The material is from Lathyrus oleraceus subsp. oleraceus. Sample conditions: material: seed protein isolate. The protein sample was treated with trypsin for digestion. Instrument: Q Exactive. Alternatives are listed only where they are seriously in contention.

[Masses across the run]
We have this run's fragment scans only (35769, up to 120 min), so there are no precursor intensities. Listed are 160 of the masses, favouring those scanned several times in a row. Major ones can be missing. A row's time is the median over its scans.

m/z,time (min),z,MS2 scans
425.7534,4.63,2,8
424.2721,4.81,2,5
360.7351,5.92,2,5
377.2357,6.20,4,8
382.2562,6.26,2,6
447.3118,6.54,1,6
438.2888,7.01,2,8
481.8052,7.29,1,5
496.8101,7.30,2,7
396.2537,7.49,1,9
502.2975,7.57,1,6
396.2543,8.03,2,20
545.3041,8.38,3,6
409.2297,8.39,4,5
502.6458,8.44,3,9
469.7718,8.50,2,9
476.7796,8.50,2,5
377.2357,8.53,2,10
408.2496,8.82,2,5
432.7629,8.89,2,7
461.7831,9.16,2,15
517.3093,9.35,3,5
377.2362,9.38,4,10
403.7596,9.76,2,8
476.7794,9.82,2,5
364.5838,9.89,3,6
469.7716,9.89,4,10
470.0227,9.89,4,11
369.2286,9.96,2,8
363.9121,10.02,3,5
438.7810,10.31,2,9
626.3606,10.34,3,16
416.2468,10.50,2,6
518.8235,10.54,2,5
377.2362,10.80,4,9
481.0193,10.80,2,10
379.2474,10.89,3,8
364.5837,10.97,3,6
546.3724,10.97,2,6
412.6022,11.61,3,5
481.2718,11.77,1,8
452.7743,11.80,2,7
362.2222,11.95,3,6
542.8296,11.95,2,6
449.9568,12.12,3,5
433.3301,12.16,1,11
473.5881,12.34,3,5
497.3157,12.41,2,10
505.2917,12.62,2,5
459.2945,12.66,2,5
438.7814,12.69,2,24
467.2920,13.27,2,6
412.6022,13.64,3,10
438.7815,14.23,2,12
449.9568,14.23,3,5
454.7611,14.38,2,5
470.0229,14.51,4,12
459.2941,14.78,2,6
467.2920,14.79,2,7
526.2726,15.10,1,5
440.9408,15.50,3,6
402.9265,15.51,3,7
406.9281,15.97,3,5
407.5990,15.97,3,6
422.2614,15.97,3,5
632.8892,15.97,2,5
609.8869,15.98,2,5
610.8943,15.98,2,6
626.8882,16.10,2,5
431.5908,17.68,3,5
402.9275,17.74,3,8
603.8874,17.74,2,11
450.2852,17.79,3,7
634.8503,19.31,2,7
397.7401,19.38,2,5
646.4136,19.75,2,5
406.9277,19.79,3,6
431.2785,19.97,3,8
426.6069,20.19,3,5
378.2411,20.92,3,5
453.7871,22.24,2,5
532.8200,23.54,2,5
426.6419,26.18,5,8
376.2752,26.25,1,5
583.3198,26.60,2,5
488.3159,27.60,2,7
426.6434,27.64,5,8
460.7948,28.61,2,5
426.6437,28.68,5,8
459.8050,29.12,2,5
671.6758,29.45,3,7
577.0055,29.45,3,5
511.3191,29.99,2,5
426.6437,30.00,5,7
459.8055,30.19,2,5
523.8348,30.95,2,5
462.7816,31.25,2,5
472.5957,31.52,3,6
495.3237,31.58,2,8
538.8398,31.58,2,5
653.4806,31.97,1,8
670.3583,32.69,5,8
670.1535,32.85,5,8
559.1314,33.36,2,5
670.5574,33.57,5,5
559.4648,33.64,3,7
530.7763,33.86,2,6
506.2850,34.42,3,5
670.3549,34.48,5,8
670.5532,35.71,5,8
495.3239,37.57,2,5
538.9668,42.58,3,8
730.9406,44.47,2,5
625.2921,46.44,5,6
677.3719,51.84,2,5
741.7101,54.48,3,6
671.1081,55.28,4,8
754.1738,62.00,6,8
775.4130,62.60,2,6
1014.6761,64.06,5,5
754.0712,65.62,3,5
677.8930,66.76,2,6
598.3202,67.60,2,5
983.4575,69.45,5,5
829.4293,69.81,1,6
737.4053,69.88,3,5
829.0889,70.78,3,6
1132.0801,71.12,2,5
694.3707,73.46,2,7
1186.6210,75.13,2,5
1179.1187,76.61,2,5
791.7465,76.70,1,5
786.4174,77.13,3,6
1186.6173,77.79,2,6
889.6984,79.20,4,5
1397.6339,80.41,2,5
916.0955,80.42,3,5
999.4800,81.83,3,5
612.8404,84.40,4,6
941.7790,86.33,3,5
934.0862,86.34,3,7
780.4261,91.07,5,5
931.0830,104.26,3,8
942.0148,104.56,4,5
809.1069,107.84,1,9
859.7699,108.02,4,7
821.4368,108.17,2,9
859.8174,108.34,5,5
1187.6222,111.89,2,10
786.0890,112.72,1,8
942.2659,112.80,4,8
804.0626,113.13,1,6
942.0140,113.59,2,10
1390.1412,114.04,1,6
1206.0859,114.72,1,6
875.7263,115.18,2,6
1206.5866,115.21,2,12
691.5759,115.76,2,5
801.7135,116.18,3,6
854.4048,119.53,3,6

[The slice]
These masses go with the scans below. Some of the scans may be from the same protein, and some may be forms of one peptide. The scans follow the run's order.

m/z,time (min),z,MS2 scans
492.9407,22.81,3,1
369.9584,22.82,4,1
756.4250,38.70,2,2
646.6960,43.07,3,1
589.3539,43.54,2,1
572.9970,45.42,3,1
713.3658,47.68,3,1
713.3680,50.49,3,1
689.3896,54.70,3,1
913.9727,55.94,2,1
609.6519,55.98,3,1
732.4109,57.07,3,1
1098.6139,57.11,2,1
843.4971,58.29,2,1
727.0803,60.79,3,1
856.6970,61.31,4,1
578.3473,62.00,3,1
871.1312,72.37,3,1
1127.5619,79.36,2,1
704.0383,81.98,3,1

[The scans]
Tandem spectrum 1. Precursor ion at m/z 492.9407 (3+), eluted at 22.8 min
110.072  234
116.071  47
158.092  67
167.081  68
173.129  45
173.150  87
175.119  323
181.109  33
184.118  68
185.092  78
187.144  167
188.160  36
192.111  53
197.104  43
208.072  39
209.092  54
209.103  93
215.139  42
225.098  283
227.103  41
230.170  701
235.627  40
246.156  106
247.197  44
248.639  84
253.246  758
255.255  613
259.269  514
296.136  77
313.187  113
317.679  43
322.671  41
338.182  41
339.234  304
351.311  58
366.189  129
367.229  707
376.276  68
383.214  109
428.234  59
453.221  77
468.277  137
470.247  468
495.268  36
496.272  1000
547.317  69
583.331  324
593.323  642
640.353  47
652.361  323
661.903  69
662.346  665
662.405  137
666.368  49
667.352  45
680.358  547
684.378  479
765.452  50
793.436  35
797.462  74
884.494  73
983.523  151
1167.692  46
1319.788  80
Possible peptides:
* (+229.16)-HEPSITLSHAR 0.99
Source protein: 22.7 kDa class IV heat shock protein (HSP22.7, P19244)
What each peak is: 175.119 [y1] | 246.156 [y2] | 383.214 [y3] | 192.111 [y3(2+)] | 470.247 [y4] | 235.627 [y4(2+)] | 583.331 [y5] | 684.378 [y6] | 797.462 [y7] | 884.494 [y8] | 367.229 [b1] | 184.118 [b1(2+)] | 496.272 [b2] | 248.639 [b2(2+)] | 593.323 [b3] | 680.358 [b4] | 793.436 [b5] | 158.092 [y1-17] | 366.189 [y3-17] | 453.221 [y4-17] | 666.368 [y6-18] | 667.352 [y6-17] | 662.346 [b4-18] | 339.234 [a1] | 468.277 [a2] | 652.361 [a4] | 167.081 [internal-PS-18] | 181.109 [internal-HA-28] | 185.092 [internal-PS] | 187.144 [internal-IT-28] | 197.104 [internal-SH-28] | 209.092 [internal-EP-18] | 209.103 [internal-HA] | 215.139 [internal-IT] | 225.098 [internal-SH] | 227.103 [internal-EP] | 296.136 [internal-SHA] | 338.182 [internal-LSH] | 110.072 [H immonium] | 230.170 [cleaved tag]

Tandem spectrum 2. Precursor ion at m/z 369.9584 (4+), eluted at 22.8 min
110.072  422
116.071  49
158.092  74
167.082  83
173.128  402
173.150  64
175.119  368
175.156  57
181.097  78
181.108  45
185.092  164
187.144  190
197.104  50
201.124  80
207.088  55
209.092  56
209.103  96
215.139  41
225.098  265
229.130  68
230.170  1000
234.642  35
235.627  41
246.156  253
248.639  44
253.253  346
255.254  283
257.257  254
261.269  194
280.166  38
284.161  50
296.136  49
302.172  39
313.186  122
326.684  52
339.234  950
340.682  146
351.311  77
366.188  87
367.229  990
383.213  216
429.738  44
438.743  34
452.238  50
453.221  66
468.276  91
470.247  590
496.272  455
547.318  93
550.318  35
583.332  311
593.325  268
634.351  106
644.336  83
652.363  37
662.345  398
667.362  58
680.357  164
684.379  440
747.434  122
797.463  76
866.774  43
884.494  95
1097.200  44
The same neutral mass as scan 1, in a different charge state and at about the same time. The peaks in common include scan 1's y2, y3, y4, y4(2+), y5, y6, y7 and y8.
Possible peptides:
* (+229.16)-HEPSITLSHAR 0.99
Source protein: 22.7 kDa class IV heat shock protein (HSP22.7, P19244)
What each peak is: 175.119 [y1] | 246.156 [y2] | 383.213 [y3] | 470.247 [y4] | 235.627 [y4(2+)] | 583.332 [y5] | 684.379 [y6] | 797.463 [y7] | 884.494 [y8] | 367.229 [b1] | 496.272 [b2] | 248.639 [b2(2+)] | 593.325 [b3] | 680.357 [b4] | 340.682 [b4(2+)] | 158.092 [y1-17] | 229.130 [y2-17] | 366.188 [y3-17] | 452.238 [y4-18] | 453.221 [y4-17] | 662.345 [b4-18] | 438.743 [b6-18(2+)] | 339.234 [a1] | 468.276 [a2] | 652.363 [a4] | 167.082 [internal-PS-18] | 173.128 [internal-SI-28] | 181.108 [internal-HA-28] | 185.092 [internal-PS] | 187.144 [internal-IT-28] | 197.104 [internal-SH-28] | 201.124 [internal-SI] | 207.088 [internal-SH-18] | 209.103 [internal-HA] | 215.139 [internal-IT] | 225.098 [internal-SH] | 284.161 [internal-SIT-18] | 296.136 [internal-SHA] | 302.172 [internal-SIT] | 110.072 [H immonium] | 230.170 [cleaved tag]

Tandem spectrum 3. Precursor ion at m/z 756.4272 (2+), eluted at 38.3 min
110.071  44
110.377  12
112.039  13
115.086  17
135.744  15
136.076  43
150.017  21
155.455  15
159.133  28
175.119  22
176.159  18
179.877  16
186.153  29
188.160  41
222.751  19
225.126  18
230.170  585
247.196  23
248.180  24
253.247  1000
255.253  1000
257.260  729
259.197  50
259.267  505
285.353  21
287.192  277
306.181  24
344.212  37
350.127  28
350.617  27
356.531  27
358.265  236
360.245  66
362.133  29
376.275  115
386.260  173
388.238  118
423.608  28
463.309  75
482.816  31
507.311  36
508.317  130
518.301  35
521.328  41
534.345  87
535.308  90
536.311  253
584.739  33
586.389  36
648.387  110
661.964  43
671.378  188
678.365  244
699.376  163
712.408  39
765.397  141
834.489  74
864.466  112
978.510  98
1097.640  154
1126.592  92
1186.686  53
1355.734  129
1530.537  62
Possible peptides:
* (+229.16)-GVYESVNASK(+229.16) 0.99
Source protein: glutathione transferase (KIW84_034319, A0A9D5B489)
What each peak is: 376.275 [y1] | 463.309 [y2] | 534.345 [y3] | 648.387 [y4] | 834.489 [y6] | 1126.592 [y8] | 287.192 [b1] | 386.260 [b2] | 678.365 [b4] | 765.397 [b5] | 864.466 [b6] | 978.510 [b7] | 259.197 [a1] | 358.265 [a2] | 521.328 [a3] | 136.076 [Y immonium] | 230.170 [cleaved tag]

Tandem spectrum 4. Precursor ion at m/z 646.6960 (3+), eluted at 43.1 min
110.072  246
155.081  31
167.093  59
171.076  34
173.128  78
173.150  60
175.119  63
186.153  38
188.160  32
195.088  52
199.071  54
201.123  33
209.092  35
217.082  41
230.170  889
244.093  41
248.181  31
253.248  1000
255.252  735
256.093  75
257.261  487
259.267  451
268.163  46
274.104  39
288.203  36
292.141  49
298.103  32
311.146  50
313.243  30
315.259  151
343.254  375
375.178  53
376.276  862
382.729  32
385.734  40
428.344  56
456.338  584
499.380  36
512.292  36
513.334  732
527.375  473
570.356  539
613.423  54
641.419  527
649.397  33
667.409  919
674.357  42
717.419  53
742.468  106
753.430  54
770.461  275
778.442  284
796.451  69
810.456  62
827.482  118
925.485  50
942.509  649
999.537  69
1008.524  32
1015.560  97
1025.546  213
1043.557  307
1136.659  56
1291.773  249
Possible peptides:
* (+229.16)-LLANEGDTVEPGHK(+229.16) 0.99
Source protein: dihydrolipoyllysine-residue succinyltransferase (KIW84_020321, A0A9D4Y522)
What each peak is: 376.276 [y1] | 513.334 [y2] | 570.356 [y3] | 667.409 [y4] | 796.451 [y5] | 343.254 [b1] | 456.338 [b2] | 527.375 [b3] | 641.419 [b4] | 770.461 [b5] | 827.482 [b6] | 942.509 [b7] | 1043.557 [b8] | 649.397 [y4-18] | 778.442 [y5-18] | 753.430 [b5-17] | 810.456 [b6-17] | 925.485 [b7-17] | 1025.546 [b8-18] | 315.259 [a1] | 428.344 [a2] | 499.380 [a3] | 613.423 [a4] | 742.468 [a5] | 1015.560 [a8] | 155.081 [internal-PG] | 167.093 [internal-GH-28] | 173.128 [internal-TV-28] | 195.088 [internal-GH] | 199.071 [internal-DT-18] | 201.123 [internal-TV] | 217.082 [internal-DT] | 244.093 [internal-NE] | 256.093 [internal-GDT-18] | 274.104 [internal-GDT] | 292.141 [internal-PGH] | 110.072 [H immonium] | 230.170 [cleaved tag]

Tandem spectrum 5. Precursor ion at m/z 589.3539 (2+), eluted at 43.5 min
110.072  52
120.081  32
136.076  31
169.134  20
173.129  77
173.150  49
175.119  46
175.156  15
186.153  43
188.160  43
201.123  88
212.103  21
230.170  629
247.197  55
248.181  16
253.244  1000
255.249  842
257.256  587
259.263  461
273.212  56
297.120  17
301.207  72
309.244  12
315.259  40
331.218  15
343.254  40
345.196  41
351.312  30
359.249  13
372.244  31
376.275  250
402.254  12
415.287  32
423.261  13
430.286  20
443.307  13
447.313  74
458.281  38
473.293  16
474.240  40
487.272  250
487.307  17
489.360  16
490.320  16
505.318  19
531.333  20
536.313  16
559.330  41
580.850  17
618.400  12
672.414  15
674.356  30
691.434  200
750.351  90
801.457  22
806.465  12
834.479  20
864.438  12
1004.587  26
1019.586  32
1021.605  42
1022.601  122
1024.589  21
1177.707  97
Possible peptides:
* (+229.16)-AADPFAK(+229.16) 0.98
Source protein: Small ribosomal subunit protein eS1 (KIW84_046421, A0A9D5AY71)
What each peak is: 376.275 [y1] | 447.313 [y2] | 691.434 [y4] | 806.465 [y5] | 301.207 [b1] | 372.244 [b2] | 487.272 [b3] | 359.249 [y1-17] | 430.286 [y2-17] | 273.212 [a1] | 120.081 [F immonium] | 230.170 [cleaved tag]

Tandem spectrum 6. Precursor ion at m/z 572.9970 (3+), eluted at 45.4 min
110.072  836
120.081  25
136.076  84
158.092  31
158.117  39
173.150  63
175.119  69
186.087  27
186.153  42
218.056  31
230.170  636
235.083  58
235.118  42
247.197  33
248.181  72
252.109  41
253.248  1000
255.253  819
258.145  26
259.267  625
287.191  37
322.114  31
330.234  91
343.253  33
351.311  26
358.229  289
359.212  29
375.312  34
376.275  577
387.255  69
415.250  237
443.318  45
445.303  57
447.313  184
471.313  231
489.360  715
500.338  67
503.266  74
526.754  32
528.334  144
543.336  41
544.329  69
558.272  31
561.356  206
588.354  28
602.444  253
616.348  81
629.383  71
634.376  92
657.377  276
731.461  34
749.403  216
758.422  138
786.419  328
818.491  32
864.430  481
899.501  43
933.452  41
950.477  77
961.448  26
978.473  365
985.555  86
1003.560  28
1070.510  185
Possible peptides:
* (+229.16)-QLYDDNHILK(+229.16) 0.99
Source protein: Eukaryotic translation initiation factor 3 subunit E (KIW84_062664, A0A9D4W7U7)
What each peak is: 376.275 [y1] | 489.360 [y2] | 602.444 [y3] | 358.229 [b1] | 471.313 [b2] | 634.376 [b3] | 749.403 [b4] | 864.430 [b5] | 978.473 [b6] | 558.272 [b7(2+)] | 961.448 [b6-17] | 330.234 [a1] | 443.318 [a2] | 950.477 [a6] | 252.109 [internal-NH] | 110.072 [H immonium] | 136.076 [Y immonium] | 230.170 [cleaved tag]

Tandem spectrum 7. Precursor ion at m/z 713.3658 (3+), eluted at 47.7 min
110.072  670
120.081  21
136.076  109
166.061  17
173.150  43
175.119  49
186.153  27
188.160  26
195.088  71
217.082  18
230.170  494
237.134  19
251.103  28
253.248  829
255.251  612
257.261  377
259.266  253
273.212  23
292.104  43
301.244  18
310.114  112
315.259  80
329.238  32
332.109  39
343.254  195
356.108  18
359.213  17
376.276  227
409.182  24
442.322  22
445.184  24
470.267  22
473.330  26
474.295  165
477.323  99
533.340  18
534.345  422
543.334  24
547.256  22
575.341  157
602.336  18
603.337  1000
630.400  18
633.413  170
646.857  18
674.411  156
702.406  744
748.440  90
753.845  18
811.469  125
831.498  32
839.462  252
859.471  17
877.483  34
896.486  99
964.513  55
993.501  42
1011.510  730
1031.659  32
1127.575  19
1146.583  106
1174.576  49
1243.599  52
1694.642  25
Possible peptides:
* (+229.16)-LMEVHGDYSEDVGTK(+229.16) 0.99
Source protein: Small ribosomal subunit protein eS1 (KIW84_046421, A0A9D5AY71)
What each peak is: 376.276 [y1] | 477.323 [y2] | 534.345 [y3] | 633.413 [y4] | 748.440 [y5] | 877.483 [y6] | 964.513 [y7] | 1127.575 [y8] | 343.254 [b1] | 474.295 [b2] | 603.337 [b3] | 702.406 [b4] | 839.462 [b5] | 896.486 [b6] | 1011.510 [b7] | 1174.576 [b8] | 859.471 [y6-18] | 993.501 [b7-18] | 1243.599 [b9-18] | 315.259 [a1] | 575.341 [a3] | 674.411 [a4] | 811.469 [a5] | 1146.583 [a8] | 195.088 [internal-HG] | 217.082 [internal-SE] | 237.134 [internal-VH] | 251.103 [internal-YS] | 310.114 [internal-HGD] | 332.109 [internal-SED] | 409.182 [internal-VHGD] | 110.072 [H immonium] | 136.076 [Y immonium] | 230.170 [cleaved tag]

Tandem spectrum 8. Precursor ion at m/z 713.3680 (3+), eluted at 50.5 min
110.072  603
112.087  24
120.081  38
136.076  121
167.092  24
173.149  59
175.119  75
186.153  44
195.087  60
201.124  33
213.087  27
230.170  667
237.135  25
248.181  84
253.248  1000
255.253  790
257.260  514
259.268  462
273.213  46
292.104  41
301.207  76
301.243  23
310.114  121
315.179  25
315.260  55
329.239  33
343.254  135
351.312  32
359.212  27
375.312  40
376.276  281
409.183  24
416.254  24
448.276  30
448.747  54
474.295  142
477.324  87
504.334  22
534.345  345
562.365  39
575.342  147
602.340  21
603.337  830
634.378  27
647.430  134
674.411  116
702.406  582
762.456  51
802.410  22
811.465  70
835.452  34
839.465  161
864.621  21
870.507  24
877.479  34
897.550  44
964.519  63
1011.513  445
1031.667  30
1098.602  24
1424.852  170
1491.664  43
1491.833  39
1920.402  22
Possible peptides:
* (+229.16)-LMEVHGDYSDDIGTK(+229.16) 0.99
Source protein: a variant or close relative of Small ribosomal subunit protein eS1 (KIW84_046421, A0A9D5AY71)
What each peak is: 376.276 [y1] | 477.324 [y2] | 534.345 [y3] | 647.430 [y4] | 762.456 [y5] | 877.479 [y6] | 964.519 [y7] | 343.254 [b1] | 474.295 [b2] | 603.337 [b3] | 702.406 [b4] | 839.465 [b5] | 448.747 [b6(2+)] | 1011.513 [b7] | 1491.664 [b11] | 315.260 [a1] | 575.342 [a3] | 674.411 [a4] | 811.465 [a5] | 167.092 [internal-HG-28] | 195.087 [internal-HG] | 237.135 [internal-VH] | 310.114 [internal-HGD] | 409.183 [internal-VHGD] | 110.072 [H immonium] | 136.076 [Y immonium] | 230.170 [cleaved tag]

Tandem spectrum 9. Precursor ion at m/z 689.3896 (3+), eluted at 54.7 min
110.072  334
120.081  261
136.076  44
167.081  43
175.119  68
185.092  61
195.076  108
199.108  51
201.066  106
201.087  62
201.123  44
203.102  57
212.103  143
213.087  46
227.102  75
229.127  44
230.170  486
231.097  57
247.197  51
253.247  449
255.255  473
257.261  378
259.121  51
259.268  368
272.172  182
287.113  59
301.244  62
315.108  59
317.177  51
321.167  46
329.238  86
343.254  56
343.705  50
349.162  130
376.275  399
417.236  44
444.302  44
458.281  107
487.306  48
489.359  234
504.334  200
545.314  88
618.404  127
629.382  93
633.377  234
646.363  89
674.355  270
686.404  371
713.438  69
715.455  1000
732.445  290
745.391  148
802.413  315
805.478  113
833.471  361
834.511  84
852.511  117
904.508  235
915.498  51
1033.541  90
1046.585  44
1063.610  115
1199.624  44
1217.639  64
Possible peptides:
* (+229.16)-ITQGGFAETTVVEQK(+229.16) 0.99
Source protein: Coumarine and phenylpropanoid biosynthesis (KIW84_065884, A0A9D5AAD5)
What each peak is: 376.275 [y1] | 504.334 [y2] | 633.377 [y3] | 732.445 [y4] | 343.254 [b1] | 444.302 [b2] | 629.382 [b4] | 686.404 [b5] | 833.471 [b6] | 904.508 [b7] | 1033.541 [b8] | 487.306 [y2-17] | 1217.639 [b10-18] | 805.478 [a6] | 120.081 [F immonium] | 230.170 [cleaved tag]

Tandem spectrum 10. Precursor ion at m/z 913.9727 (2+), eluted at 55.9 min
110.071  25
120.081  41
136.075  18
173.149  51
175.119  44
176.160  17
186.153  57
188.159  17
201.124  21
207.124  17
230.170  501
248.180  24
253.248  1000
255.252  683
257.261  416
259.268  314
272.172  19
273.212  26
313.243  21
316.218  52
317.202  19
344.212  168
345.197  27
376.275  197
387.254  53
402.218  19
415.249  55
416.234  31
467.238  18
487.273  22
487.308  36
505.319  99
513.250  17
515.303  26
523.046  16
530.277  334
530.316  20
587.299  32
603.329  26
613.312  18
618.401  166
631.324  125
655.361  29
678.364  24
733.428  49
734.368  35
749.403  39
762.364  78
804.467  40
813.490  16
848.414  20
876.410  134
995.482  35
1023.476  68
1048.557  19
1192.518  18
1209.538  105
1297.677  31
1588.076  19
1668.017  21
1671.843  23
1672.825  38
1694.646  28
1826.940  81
Possible peptides:
* (+229.16)-NADTMNFADIEK(+229.16) 0.99
Source protein: dihydrolipoyllysine-residue succinyltransferase (KIW84_020321, A0A9D4Y522)
What each peak is: 376.275 [y1] | 505.319 [y2] | 618.401 [y3] | 733.428 [y4] | 804.467 [y5] | 344.212 [b1] | 415.249 [b2] | 530.277 [b3] | 631.324 [b4] | 762.364 [b5] | 876.410 [b6] | 1023.476 [b7] | 1209.538 [b9] | 487.308 [y2-18] | 1048.557 [y7-17] | 513.250 [b3-17] | 613.312 [b4-18] | 1192.518 [b9-17] | 316.218 [a1] | 387.254 [a2] | 603.329 [a4] | 734.368 [a5] | 848.414 [a6] | 995.482 [a7] | 1826.940 [p] | 120.081 [F immonium] | 230.170 [cleaved tag]

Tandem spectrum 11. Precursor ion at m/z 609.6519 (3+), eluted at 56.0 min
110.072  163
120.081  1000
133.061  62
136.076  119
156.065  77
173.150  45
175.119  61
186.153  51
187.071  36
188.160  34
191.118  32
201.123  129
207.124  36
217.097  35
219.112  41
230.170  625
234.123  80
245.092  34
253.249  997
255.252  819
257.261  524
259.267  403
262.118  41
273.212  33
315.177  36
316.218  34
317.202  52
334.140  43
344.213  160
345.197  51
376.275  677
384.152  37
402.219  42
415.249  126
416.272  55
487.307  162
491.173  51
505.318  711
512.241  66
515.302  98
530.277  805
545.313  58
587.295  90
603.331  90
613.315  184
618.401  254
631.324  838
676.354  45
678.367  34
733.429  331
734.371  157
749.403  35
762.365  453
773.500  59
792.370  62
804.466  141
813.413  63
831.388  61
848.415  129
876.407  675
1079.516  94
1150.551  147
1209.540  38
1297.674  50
Same neutral mass as scan 10, in a different charge state and at about the same time. The peaks in common include scan 10's b5, b6, b9, y1, y2, y3, y4 and y5.
Possible peptides:
* (+229.16)-NADTMNFADIEK(+229.16) 0.99
Source protein: dihydrolipoyllysine-residue succinyltransferase (KIW84_020321, A0A9D4Y522)
What each peak is: 376.275 [y1] | 505.318 [y2] | 618.401 [y3] | 733.429 [y4] | 804.466 [y5] | 1297.674 [y9] | 344.213 [b1] | 415.249 [b2] | 530.277 [b3] | 631.324 [b4] | 762.365 [b5] | 876.407 [b6] | 1209.540 [b9] | 487.307 [y2-18] | 613.315 [b4-18] | 316.218 [a1] | 603.331 [a4] | 734.371 [a5] | 848.415 [a6] | 187.071 [internal-AD] | 191.118 [internal-FA-28] | 219.112 [internal-FA] | 234.123 [internal-NF-28] | 262.118 [internal-NF] | 334.140 [internal-FAD] | 120.081 [F immonium] | 230.170 [cleaved tag]

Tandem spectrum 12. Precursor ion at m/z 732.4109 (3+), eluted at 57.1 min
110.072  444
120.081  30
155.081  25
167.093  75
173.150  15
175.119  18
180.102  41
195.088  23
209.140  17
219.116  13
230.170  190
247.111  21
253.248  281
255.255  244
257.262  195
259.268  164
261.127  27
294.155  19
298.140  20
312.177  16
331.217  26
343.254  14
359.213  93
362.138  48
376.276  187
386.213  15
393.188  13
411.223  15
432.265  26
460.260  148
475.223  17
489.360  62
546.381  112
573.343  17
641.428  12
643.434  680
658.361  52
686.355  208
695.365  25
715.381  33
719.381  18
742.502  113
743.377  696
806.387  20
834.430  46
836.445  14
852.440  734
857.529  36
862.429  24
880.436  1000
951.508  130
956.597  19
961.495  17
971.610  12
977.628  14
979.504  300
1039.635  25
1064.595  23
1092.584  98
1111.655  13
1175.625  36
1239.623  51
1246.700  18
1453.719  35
Possible peptides:
* (+229.16)-ETPEGHVIM(+15.99)VDVPGLK(+229.16) 0.99
Source protein: 22.7 kDa class IV heat shock protein (HSP22.7, P19244)
What each peak is: 376.276 [y1] | 489.360 [y2] | 546.381 [y3] | 643.434 [y4] | 742.502 [y5] | 857.529 [y6] | 956.597 [y7] | 359.213 [b1] | 460.260 [b2] | 686.355 [b4] | 743.377 [b5] | 880.436 [b6] | 979.504 [b7] | 1092.584 [b8] | 1239.623 [b9] | 1453.719 [b11] | 1039.635 [y8-64] | 862.429 [b6-18] | 961.495 [b7-18] | 1175.625 [b9-64] | 331.217 [a1] | 432.265 [a2] | 658.361 [a4] | 715.381 [a5] | 852.440 [a6] | 951.508 [a7] | 1064.595 [a8] | 155.081 [internal-PG] | 167.093 [internal-GH-28] | 195.088 [internal-GH] | 219.116 [internal-M(+15.99)V-28] | 247.111 [internal-M(+15.99)V] | 261.127 [internal-IM(+15.99)] | 294.155 [internal-GHV] | 362.138 [internal-M(+15.99)VD] | 411.223 [internal-VDVP] | 475.223 [internal-IM(+15.99)VD] | 110.072 [H immonium] | 230.170 [cleaved tag]

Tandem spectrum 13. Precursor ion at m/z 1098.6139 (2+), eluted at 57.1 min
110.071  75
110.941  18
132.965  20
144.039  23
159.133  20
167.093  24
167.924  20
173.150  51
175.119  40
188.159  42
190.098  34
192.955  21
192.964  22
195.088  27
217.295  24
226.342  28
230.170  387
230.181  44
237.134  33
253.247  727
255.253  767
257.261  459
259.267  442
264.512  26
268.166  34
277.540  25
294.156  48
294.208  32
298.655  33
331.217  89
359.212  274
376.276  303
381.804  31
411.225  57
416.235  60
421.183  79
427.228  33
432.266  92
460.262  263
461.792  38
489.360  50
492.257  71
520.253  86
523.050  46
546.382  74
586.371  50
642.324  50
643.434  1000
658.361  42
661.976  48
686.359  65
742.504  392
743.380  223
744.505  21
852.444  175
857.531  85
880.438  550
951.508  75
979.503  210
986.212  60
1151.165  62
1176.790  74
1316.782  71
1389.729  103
Possible peptides:
* (+229.16)-ETPEGHVIM(+15.99)VDVPGLK(+229.16) at M+1 0.99
Source protein: 22.7 kDa class IV heat shock protein (HSP22.7, P19244)
What each peak is: 376.276 [y1] | 489.360 [y2] | 546.382 [y3] | 643.434 [y4] | 742.504 [y5] | 857.531 [y6] | 359.212 [b1] | 460.262 [b2] | 686.359 [b4] | 743.380 [b5] | 880.438 [b6] | 979.503 [b7] | 1389.729 [b11-64] | 331.217 [a1] | 432.266 [a2] | 658.361 [a4] | 852.444 [a6] | 951.508 [a7] | 167.093 [internal-GH-28] | 195.088 [internal-GH] | 237.134 [internal-HV] | 268.166 [internal-PGL] | 294.156 [internal-GHV] | 411.225 [internal-VDVP] | 421.183 [internal-PEGH] | 520.253 [internal-PEGHV] | 110.071 [H immonium] | 230.170 [cleaved tag]

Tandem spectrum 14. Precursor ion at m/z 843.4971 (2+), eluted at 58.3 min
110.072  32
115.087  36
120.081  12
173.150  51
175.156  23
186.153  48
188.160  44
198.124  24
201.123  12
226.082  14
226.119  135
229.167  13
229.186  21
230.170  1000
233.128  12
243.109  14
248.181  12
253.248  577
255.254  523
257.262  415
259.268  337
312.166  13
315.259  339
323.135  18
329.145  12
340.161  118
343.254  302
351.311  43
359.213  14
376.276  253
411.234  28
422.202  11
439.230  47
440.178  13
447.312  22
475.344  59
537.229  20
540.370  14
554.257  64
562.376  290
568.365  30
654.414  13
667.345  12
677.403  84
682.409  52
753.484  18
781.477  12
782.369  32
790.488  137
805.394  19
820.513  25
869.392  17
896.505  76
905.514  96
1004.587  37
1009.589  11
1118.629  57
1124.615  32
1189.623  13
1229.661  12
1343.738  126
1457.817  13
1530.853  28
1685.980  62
Possible peptides:
* (+229.16)-LPQNVDLDSVK(+229.16) 0.99
Source protein: 22.7 kDa class IV heat shock protein (HSP22.7, P19244)
What each peak is: 376.276 [y1] | 475.344 [y2] | 562.376 [y3] | 677.403 [y4] | 790.488 [y5] | 905.514 [y6] | 1004.587 [y7] | 1118.629 [y8] | 1343.738 [y10] | 343.254 [b1] | 568.365 [b3] | 682.409 [b4] | 781.477 [b5] | 896.505 [b6] | 1009.589 [b7] | 1124.615 [b8] | 1229.661 [y9-17] | 315.259 [a1] | 540.370 [a3] | 654.414 [a4] | 753.484 [a5] | 1685.980 [p] | 329.145 [internal-NVD] | 340.161 [internal-PQN] | 439.230 [internal-PQNV] | 554.257 [internal-PQNVD] | 667.345 [internal-PQNVDL] | 230.170 [cleaved tag]

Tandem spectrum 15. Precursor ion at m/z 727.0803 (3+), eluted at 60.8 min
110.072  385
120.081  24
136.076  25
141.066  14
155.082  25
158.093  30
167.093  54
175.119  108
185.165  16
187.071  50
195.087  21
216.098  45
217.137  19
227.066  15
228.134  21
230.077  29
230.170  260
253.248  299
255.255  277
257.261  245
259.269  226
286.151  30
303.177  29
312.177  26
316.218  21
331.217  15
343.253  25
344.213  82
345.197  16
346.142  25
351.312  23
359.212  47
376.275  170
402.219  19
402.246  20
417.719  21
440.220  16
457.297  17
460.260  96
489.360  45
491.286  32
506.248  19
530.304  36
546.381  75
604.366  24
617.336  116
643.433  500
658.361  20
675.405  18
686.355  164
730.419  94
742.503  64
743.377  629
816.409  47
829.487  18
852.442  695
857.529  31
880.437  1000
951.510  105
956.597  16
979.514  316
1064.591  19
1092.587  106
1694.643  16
Against scan 12, this peptide measures about 15.99 Da lighter. Shared peaks include scan 12's b8, y1, y2, y3, y4, y5, y6 and y7.
Possible peptides:
* (+229.16)-ETPEGHVIMVDVPGLK(+229.16) 0.99
Source protein: 22.7 kDa class IV heat shock protein (HSP22.7, P19244)
What each peak is: 376.275 [y1] | 489.360 [y2] | 546.381 [y3] | 643.433 [y4] | 742.503 [y5] | 857.529 [y6] | 956.597 [y7] | 359.212 [b1] | 460.260 [b2] | 686.355 [b4] | 743.377 [b5] | 880.437 [b6] | 1092.587 [b8] | 331.217 [a1] | 658.361 [a4] | 852.442 [a6] | 1064.591 [a8] | 155.082 [internal-PG] | 167.093 [internal-GH-28] | 187.071 [internal-EG] | 195.087 [internal-GH] | 346.142 [internal-MVD] | 110.072 [H immonium] | 230.170 [cleaved tag]

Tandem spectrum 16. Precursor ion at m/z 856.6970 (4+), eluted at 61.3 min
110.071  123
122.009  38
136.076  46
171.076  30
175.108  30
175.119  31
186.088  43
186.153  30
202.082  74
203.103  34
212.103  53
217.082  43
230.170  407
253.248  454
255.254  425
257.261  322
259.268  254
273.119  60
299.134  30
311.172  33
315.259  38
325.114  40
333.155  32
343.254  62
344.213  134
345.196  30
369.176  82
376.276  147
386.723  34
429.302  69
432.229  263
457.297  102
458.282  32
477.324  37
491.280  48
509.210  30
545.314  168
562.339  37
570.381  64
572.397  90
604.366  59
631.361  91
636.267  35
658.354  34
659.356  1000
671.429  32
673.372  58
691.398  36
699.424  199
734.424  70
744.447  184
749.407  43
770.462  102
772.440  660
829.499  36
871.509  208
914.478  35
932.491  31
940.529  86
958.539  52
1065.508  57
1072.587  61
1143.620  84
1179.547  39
Possible peptides:
* (+229.16)-IDSQTGTVIMEPNHPNVYEQLVDHTK(+229.16) 0.80
Source protein: a variant or close relative of Eukaryotic translation initiation factor 3 subunit E (KIW84_062664, A0A9D4W7U7), if the peptide is right
What each peak is: 376.276 [y1] | 477.324 [y2] | 343.254 [b1] | 458.282 [b2] | 545.314 [b3] | 673.372 [b4] | 932.491 [b7] | 914.478 [b7-18] | 315.259 [a1] | 110.071 [H immonium] | 136.076 [Y immonium] | 230.170 [cleaved tag]

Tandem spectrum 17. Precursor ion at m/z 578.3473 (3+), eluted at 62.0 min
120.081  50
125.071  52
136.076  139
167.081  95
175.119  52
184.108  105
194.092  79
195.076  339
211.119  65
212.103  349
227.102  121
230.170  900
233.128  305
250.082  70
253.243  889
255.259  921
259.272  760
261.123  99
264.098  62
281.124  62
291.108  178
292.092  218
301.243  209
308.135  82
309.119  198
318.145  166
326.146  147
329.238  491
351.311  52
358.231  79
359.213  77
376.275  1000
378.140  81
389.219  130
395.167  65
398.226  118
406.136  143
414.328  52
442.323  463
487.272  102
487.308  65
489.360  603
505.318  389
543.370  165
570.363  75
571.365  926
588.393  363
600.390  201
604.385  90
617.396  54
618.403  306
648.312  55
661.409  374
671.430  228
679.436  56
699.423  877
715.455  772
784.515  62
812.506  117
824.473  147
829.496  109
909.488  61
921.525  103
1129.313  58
Possible peptides:
* (+229.16)-VLEQIPYGVEK(+229.16) 0.99
Source protein: 22.7 kDa class IV heat shock protein (HSP22.7, P19244)
What each peak is: 376.275 [y1] | 505.318 [y2] | 604.385 [y3] | 661.409 [y4] | 824.473 [y5] | 921.525 [y6] | 329.238 [b1] | 442.323 [b2] | 571.365 [b3] | 699.423 [b4] | 812.506 [b5] | 487.308 [y2-18] | 301.243 [a1] | 414.328 [a2] | 543.370 [a3] | 671.430 [a4] | 784.515 [a5] | 318.145 [internal-PYG] | 136.076 [Y immonium] | 230.170 [cleaved tag]

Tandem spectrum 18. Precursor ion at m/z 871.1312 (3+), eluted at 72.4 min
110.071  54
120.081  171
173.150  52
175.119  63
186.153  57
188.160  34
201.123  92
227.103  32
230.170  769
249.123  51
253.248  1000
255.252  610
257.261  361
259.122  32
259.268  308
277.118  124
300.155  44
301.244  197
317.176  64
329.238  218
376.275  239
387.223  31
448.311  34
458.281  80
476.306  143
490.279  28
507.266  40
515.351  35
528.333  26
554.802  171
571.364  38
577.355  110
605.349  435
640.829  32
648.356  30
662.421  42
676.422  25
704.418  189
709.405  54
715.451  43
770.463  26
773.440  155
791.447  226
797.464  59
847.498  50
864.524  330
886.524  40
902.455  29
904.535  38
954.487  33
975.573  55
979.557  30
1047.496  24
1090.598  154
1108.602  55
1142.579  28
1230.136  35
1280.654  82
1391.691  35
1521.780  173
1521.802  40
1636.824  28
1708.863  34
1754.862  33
Possible peptides:
* (+229.16)-VFEVSLADLQGDEDNAFRK(+229.16) 0.99
Source protein: Small ribosomal subunit protein eS1 (KIW84_046421, A0A9D5AY71)
What each peak is: 376.275 [y1] | 864.524 [y5] | 979.557 [y6] | 490.279 [y6(2+)] | 1108.602 [y7] | 554.802 [y7(2+)] | 1280.654 [y9] | 640.829 [y9(2+)] | 1521.780 [y11] | 1636.824 [y12] | 954.487 [y15(2+)] | 329.238 [b1] | 476.306 [b2] | 605.349 [b3] | 704.418 [b4] | 791.447 [b5] | 904.535 [b6] | 975.573 [b7] | 1090.598 [b8] | 515.351 [y2-17] | 662.421 [y3-17] | 847.498 [y5-17] | 1391.691 [y10-17] | 902.455 [y14-17(2+)] | 773.440 [b5-18] | 886.524 [b6-18] | 301.244 [a1] | 448.311 [a2] | 577.355 [a3] | 676.422 [a4] | 201.123 [internal-SL] | 249.123 [internal-FE-28] | 277.118 [internal-FE] | 300.155 [internal-LAD] | 120.081 [F immonium] | 230.170 [cleaved tag]

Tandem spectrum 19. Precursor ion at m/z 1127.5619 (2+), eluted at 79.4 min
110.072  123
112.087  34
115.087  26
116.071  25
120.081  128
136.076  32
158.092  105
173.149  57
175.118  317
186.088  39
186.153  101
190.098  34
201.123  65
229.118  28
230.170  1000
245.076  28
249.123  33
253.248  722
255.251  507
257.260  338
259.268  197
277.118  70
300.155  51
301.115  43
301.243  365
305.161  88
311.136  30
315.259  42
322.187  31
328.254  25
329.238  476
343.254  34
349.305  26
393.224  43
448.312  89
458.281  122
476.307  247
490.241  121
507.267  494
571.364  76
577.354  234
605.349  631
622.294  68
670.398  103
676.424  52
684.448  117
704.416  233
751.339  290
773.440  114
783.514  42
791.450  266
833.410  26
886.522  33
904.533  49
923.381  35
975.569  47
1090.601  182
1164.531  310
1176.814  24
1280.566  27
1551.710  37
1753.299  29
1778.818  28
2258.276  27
Relative to scan 18, this peptide measures about 357.26 Da lighter. Recurring here: scan 18's b1, b2, b3, b4, b5, b6, b7 and b8. Shifted by that mass: that scan's y5 to 507.267 (y4 here), y6 to 622.294 (y5 here), y7 to 751.339 (y6 here), y9 to 923.381 (y8 here), y11 to 1164.531 (y10 here).
Possible peptides:
* (+229.16)-VFEVSLADLQGDEDNAFR 0.99
Source protein: Small ribosomal subunit protein eS1 (KIW84_046421, A0A9D5AY71)
What each peak is: 175.118 [y1] | 322.187 [y2] | 393.224 [y3] | 507.267 [y4] | 622.294 [y5] | 751.339 [y6] | 923.381 [y8] | 1164.531 [y10] | 1778.818 [y16] | 329.238 [b1] | 476.307 [b2] | 605.349 [b3] | 704.416 [b4] | 791.450 [b5] | 904.533 [b6] | 975.569 [b7] | 1090.601 [b8] | 158.092 [y1-17] | 305.161 [y2-17] | 490.241 [y4-17] | 773.440 [b5-18] | 886.522 [b6-18] | 301.243 [a1] | 448.312 [a2] | 577.354 [a3] | 676.424 [a4] | 186.088 [internal-QG] | 201.123 [internal-SL] | 229.118 [internal-EV] | 245.076 [internal-DE] | 249.123 [internal-FE-28] | 277.118 [internal-FE] | 300.155 [internal-LAD] | 301.115 [internal-QGD] | 112.087 [R-17 immonium] | 120.081 [F immonium] | 230.170 [cleaved tag]

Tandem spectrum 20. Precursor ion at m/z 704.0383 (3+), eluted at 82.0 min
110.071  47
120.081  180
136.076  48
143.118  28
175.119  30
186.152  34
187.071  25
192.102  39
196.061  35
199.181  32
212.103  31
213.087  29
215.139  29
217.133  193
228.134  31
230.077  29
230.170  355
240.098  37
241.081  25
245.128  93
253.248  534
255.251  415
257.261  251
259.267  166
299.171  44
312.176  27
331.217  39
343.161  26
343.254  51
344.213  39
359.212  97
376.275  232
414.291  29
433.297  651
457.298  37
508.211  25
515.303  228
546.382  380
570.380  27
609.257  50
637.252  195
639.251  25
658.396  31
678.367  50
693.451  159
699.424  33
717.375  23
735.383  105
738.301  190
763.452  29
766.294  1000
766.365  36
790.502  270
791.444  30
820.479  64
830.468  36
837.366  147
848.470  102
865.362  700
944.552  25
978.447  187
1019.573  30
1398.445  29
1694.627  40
Possible peptides:
* [+229.1629]-EC[+45.9877]EEVILNDPFLGK[+229.1629] 0.90
Source protein: Eukaryotic translation initiation factor 3 subunit E (KIW84_062664, A0A9D4W7U7)
What each peak is: 376.275 [y1] | 433.297 [y2] | 546.382 [y3] | 693.451 [y4] | 790.502 [y5] | 1019.573 [y7] | 359.212 [b1] | 508.211 [b2] | 637.252 [b3] | 766.294 [b4] | 865.362 [b5] | 978.447 [b6] | 331.217 [a1] | 609.257 [a3] | 738.301 [a4] | 837.366 [a5] | 213.087 [internal-DP] | 217.133 [internal-PF-28] | 228.134 [internal-LN] | 230.077 [internal-ND] | 245.128 [internal-PF] | 343.161 [internal-LND] | 120.081 [F immonium] | 230.170 [cleaved tag]

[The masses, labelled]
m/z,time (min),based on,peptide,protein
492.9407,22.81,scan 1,(+229.16)-HEPSITLSHAR,HSP22.7
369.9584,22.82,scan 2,(+229.16)-HEPSITLSHAR,HSP22.7
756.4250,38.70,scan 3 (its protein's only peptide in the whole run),(+229.16)-GVYESVNASK(+229.16),glutathione transferase (A0A9D5B489) (rests on one peptide)
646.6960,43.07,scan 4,(+229.16)-LLANEGDTVEPGHK(+229.16),dihydrolipoyllysine-residue succinyltransferase (A0A9D4Y522)
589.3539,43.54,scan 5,(+229.16)-AADPFAK(+229.16),Small ribosomal subunit protein eS1 (A0A9D5AY71)
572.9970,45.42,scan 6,(+229.16)-QLYDDNHILK(+229.16),Eukaryotic translation initiation factor 3 subunit E (A0A9D4W7U7)
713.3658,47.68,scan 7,(+229.16)-LMEVHGDYSEDVGTK(+229.16),Small ribosomal subunit protein eS1 (A0A9D5AY71)
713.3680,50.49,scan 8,(+229.16)-LMEVHGDYSDDIGTK(+229.16),a variant or close relative of Small ribosomal subunit protein eS1 (A0A9D5AY71)
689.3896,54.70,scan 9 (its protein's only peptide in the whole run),(+229.16)-ITQGGFAETTVVEQK(+229.16),Coumarine and phenylpropanoid biosynthesis (A0A9D5AAD5) (rests on one peptide)
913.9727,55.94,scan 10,(+229.16)-NADTMNFADIEK(+229.16),dihydrolipoyllysine-residue succinyltransferase (A0A9D4Y522)
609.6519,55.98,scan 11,(+229.16)-NADTMNFADIEK(+229.16),dihydrolipoyllysine-residue succinyltransferase (A0A9D4Y522)
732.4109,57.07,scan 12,(+229.16)-ETPEGHVIM(+15.99)VDVPGLK(+229.16),HSP22.7
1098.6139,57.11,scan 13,(+229.16)-ETPEGHVIM(+15.99)VDVPGLK(+229.16) at M+1,HSP22.7
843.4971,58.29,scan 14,(+229.16)-LPQNVDLDSVK(+229.16),HSP22.7
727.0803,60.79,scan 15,(+229.16)-ETPEGHVIMVDVPGLK(+229.16),HSP22.7
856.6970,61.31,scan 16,(+229.16)-IDSQTGTVIMEPNHPNVYEQLVDHTK(+229.16) (uncertain),"a variant or close relative of Eukaryotic translation initiation factor 3 subunit E (A0A9D4W7U7), if the peptide is right"
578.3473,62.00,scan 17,(+229.16)-VLEQIPYGVEK(+229.16),HSP22.7
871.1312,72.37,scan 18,(+229.16)-VFEVSLADLQGDEDNAFRK(+229.16),Small ribosomal subunit protein eS1 (A0A9D5AY71)
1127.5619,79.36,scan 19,(+229.16)-VFEVSLADLQGDEDNAFR,Small ribosomal subunit protein eS1 (A0A9D5AY71)
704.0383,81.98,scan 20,[+229.1629]-EC[+45.9877]EEVILNDPFLGK[+229.1629],Eukaryotic translation initiation factor 3 subunit E (A0A9D4W7U7)

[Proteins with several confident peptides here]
- Scans 1, 2, 12, 13, 14, 15 and 17: 4 peptides of 22.7 kDa class IV heat shock protein (HSP22.7, P19244). These scans cover residues 55-76, 81-96 and 143-153 of its 197 residues.
- Scans 4, 10 and 11: 2 peptides of dihydrolipoyllysine-residue succinyltransferase (KIW84_020321, A0A9D4Y522). These scans cover residues 146-159 and 339-350 of its 458 residues.
- Scans 5, 7, 8, 18 and 19: 5 peptides of Small ribosomal subunit protein eS1 (KIW84_046421, A0A9D5AY71) or of its close relatives.
- Scans 6 and 20: 2 peptides of Eukaryotic translation initiation factor 3 subunit E (KIW84_062664, A0A9D4W7U7). These scans cover residues 30-39 and 308-321 of its 437 residues. Scan 16 may belong here too.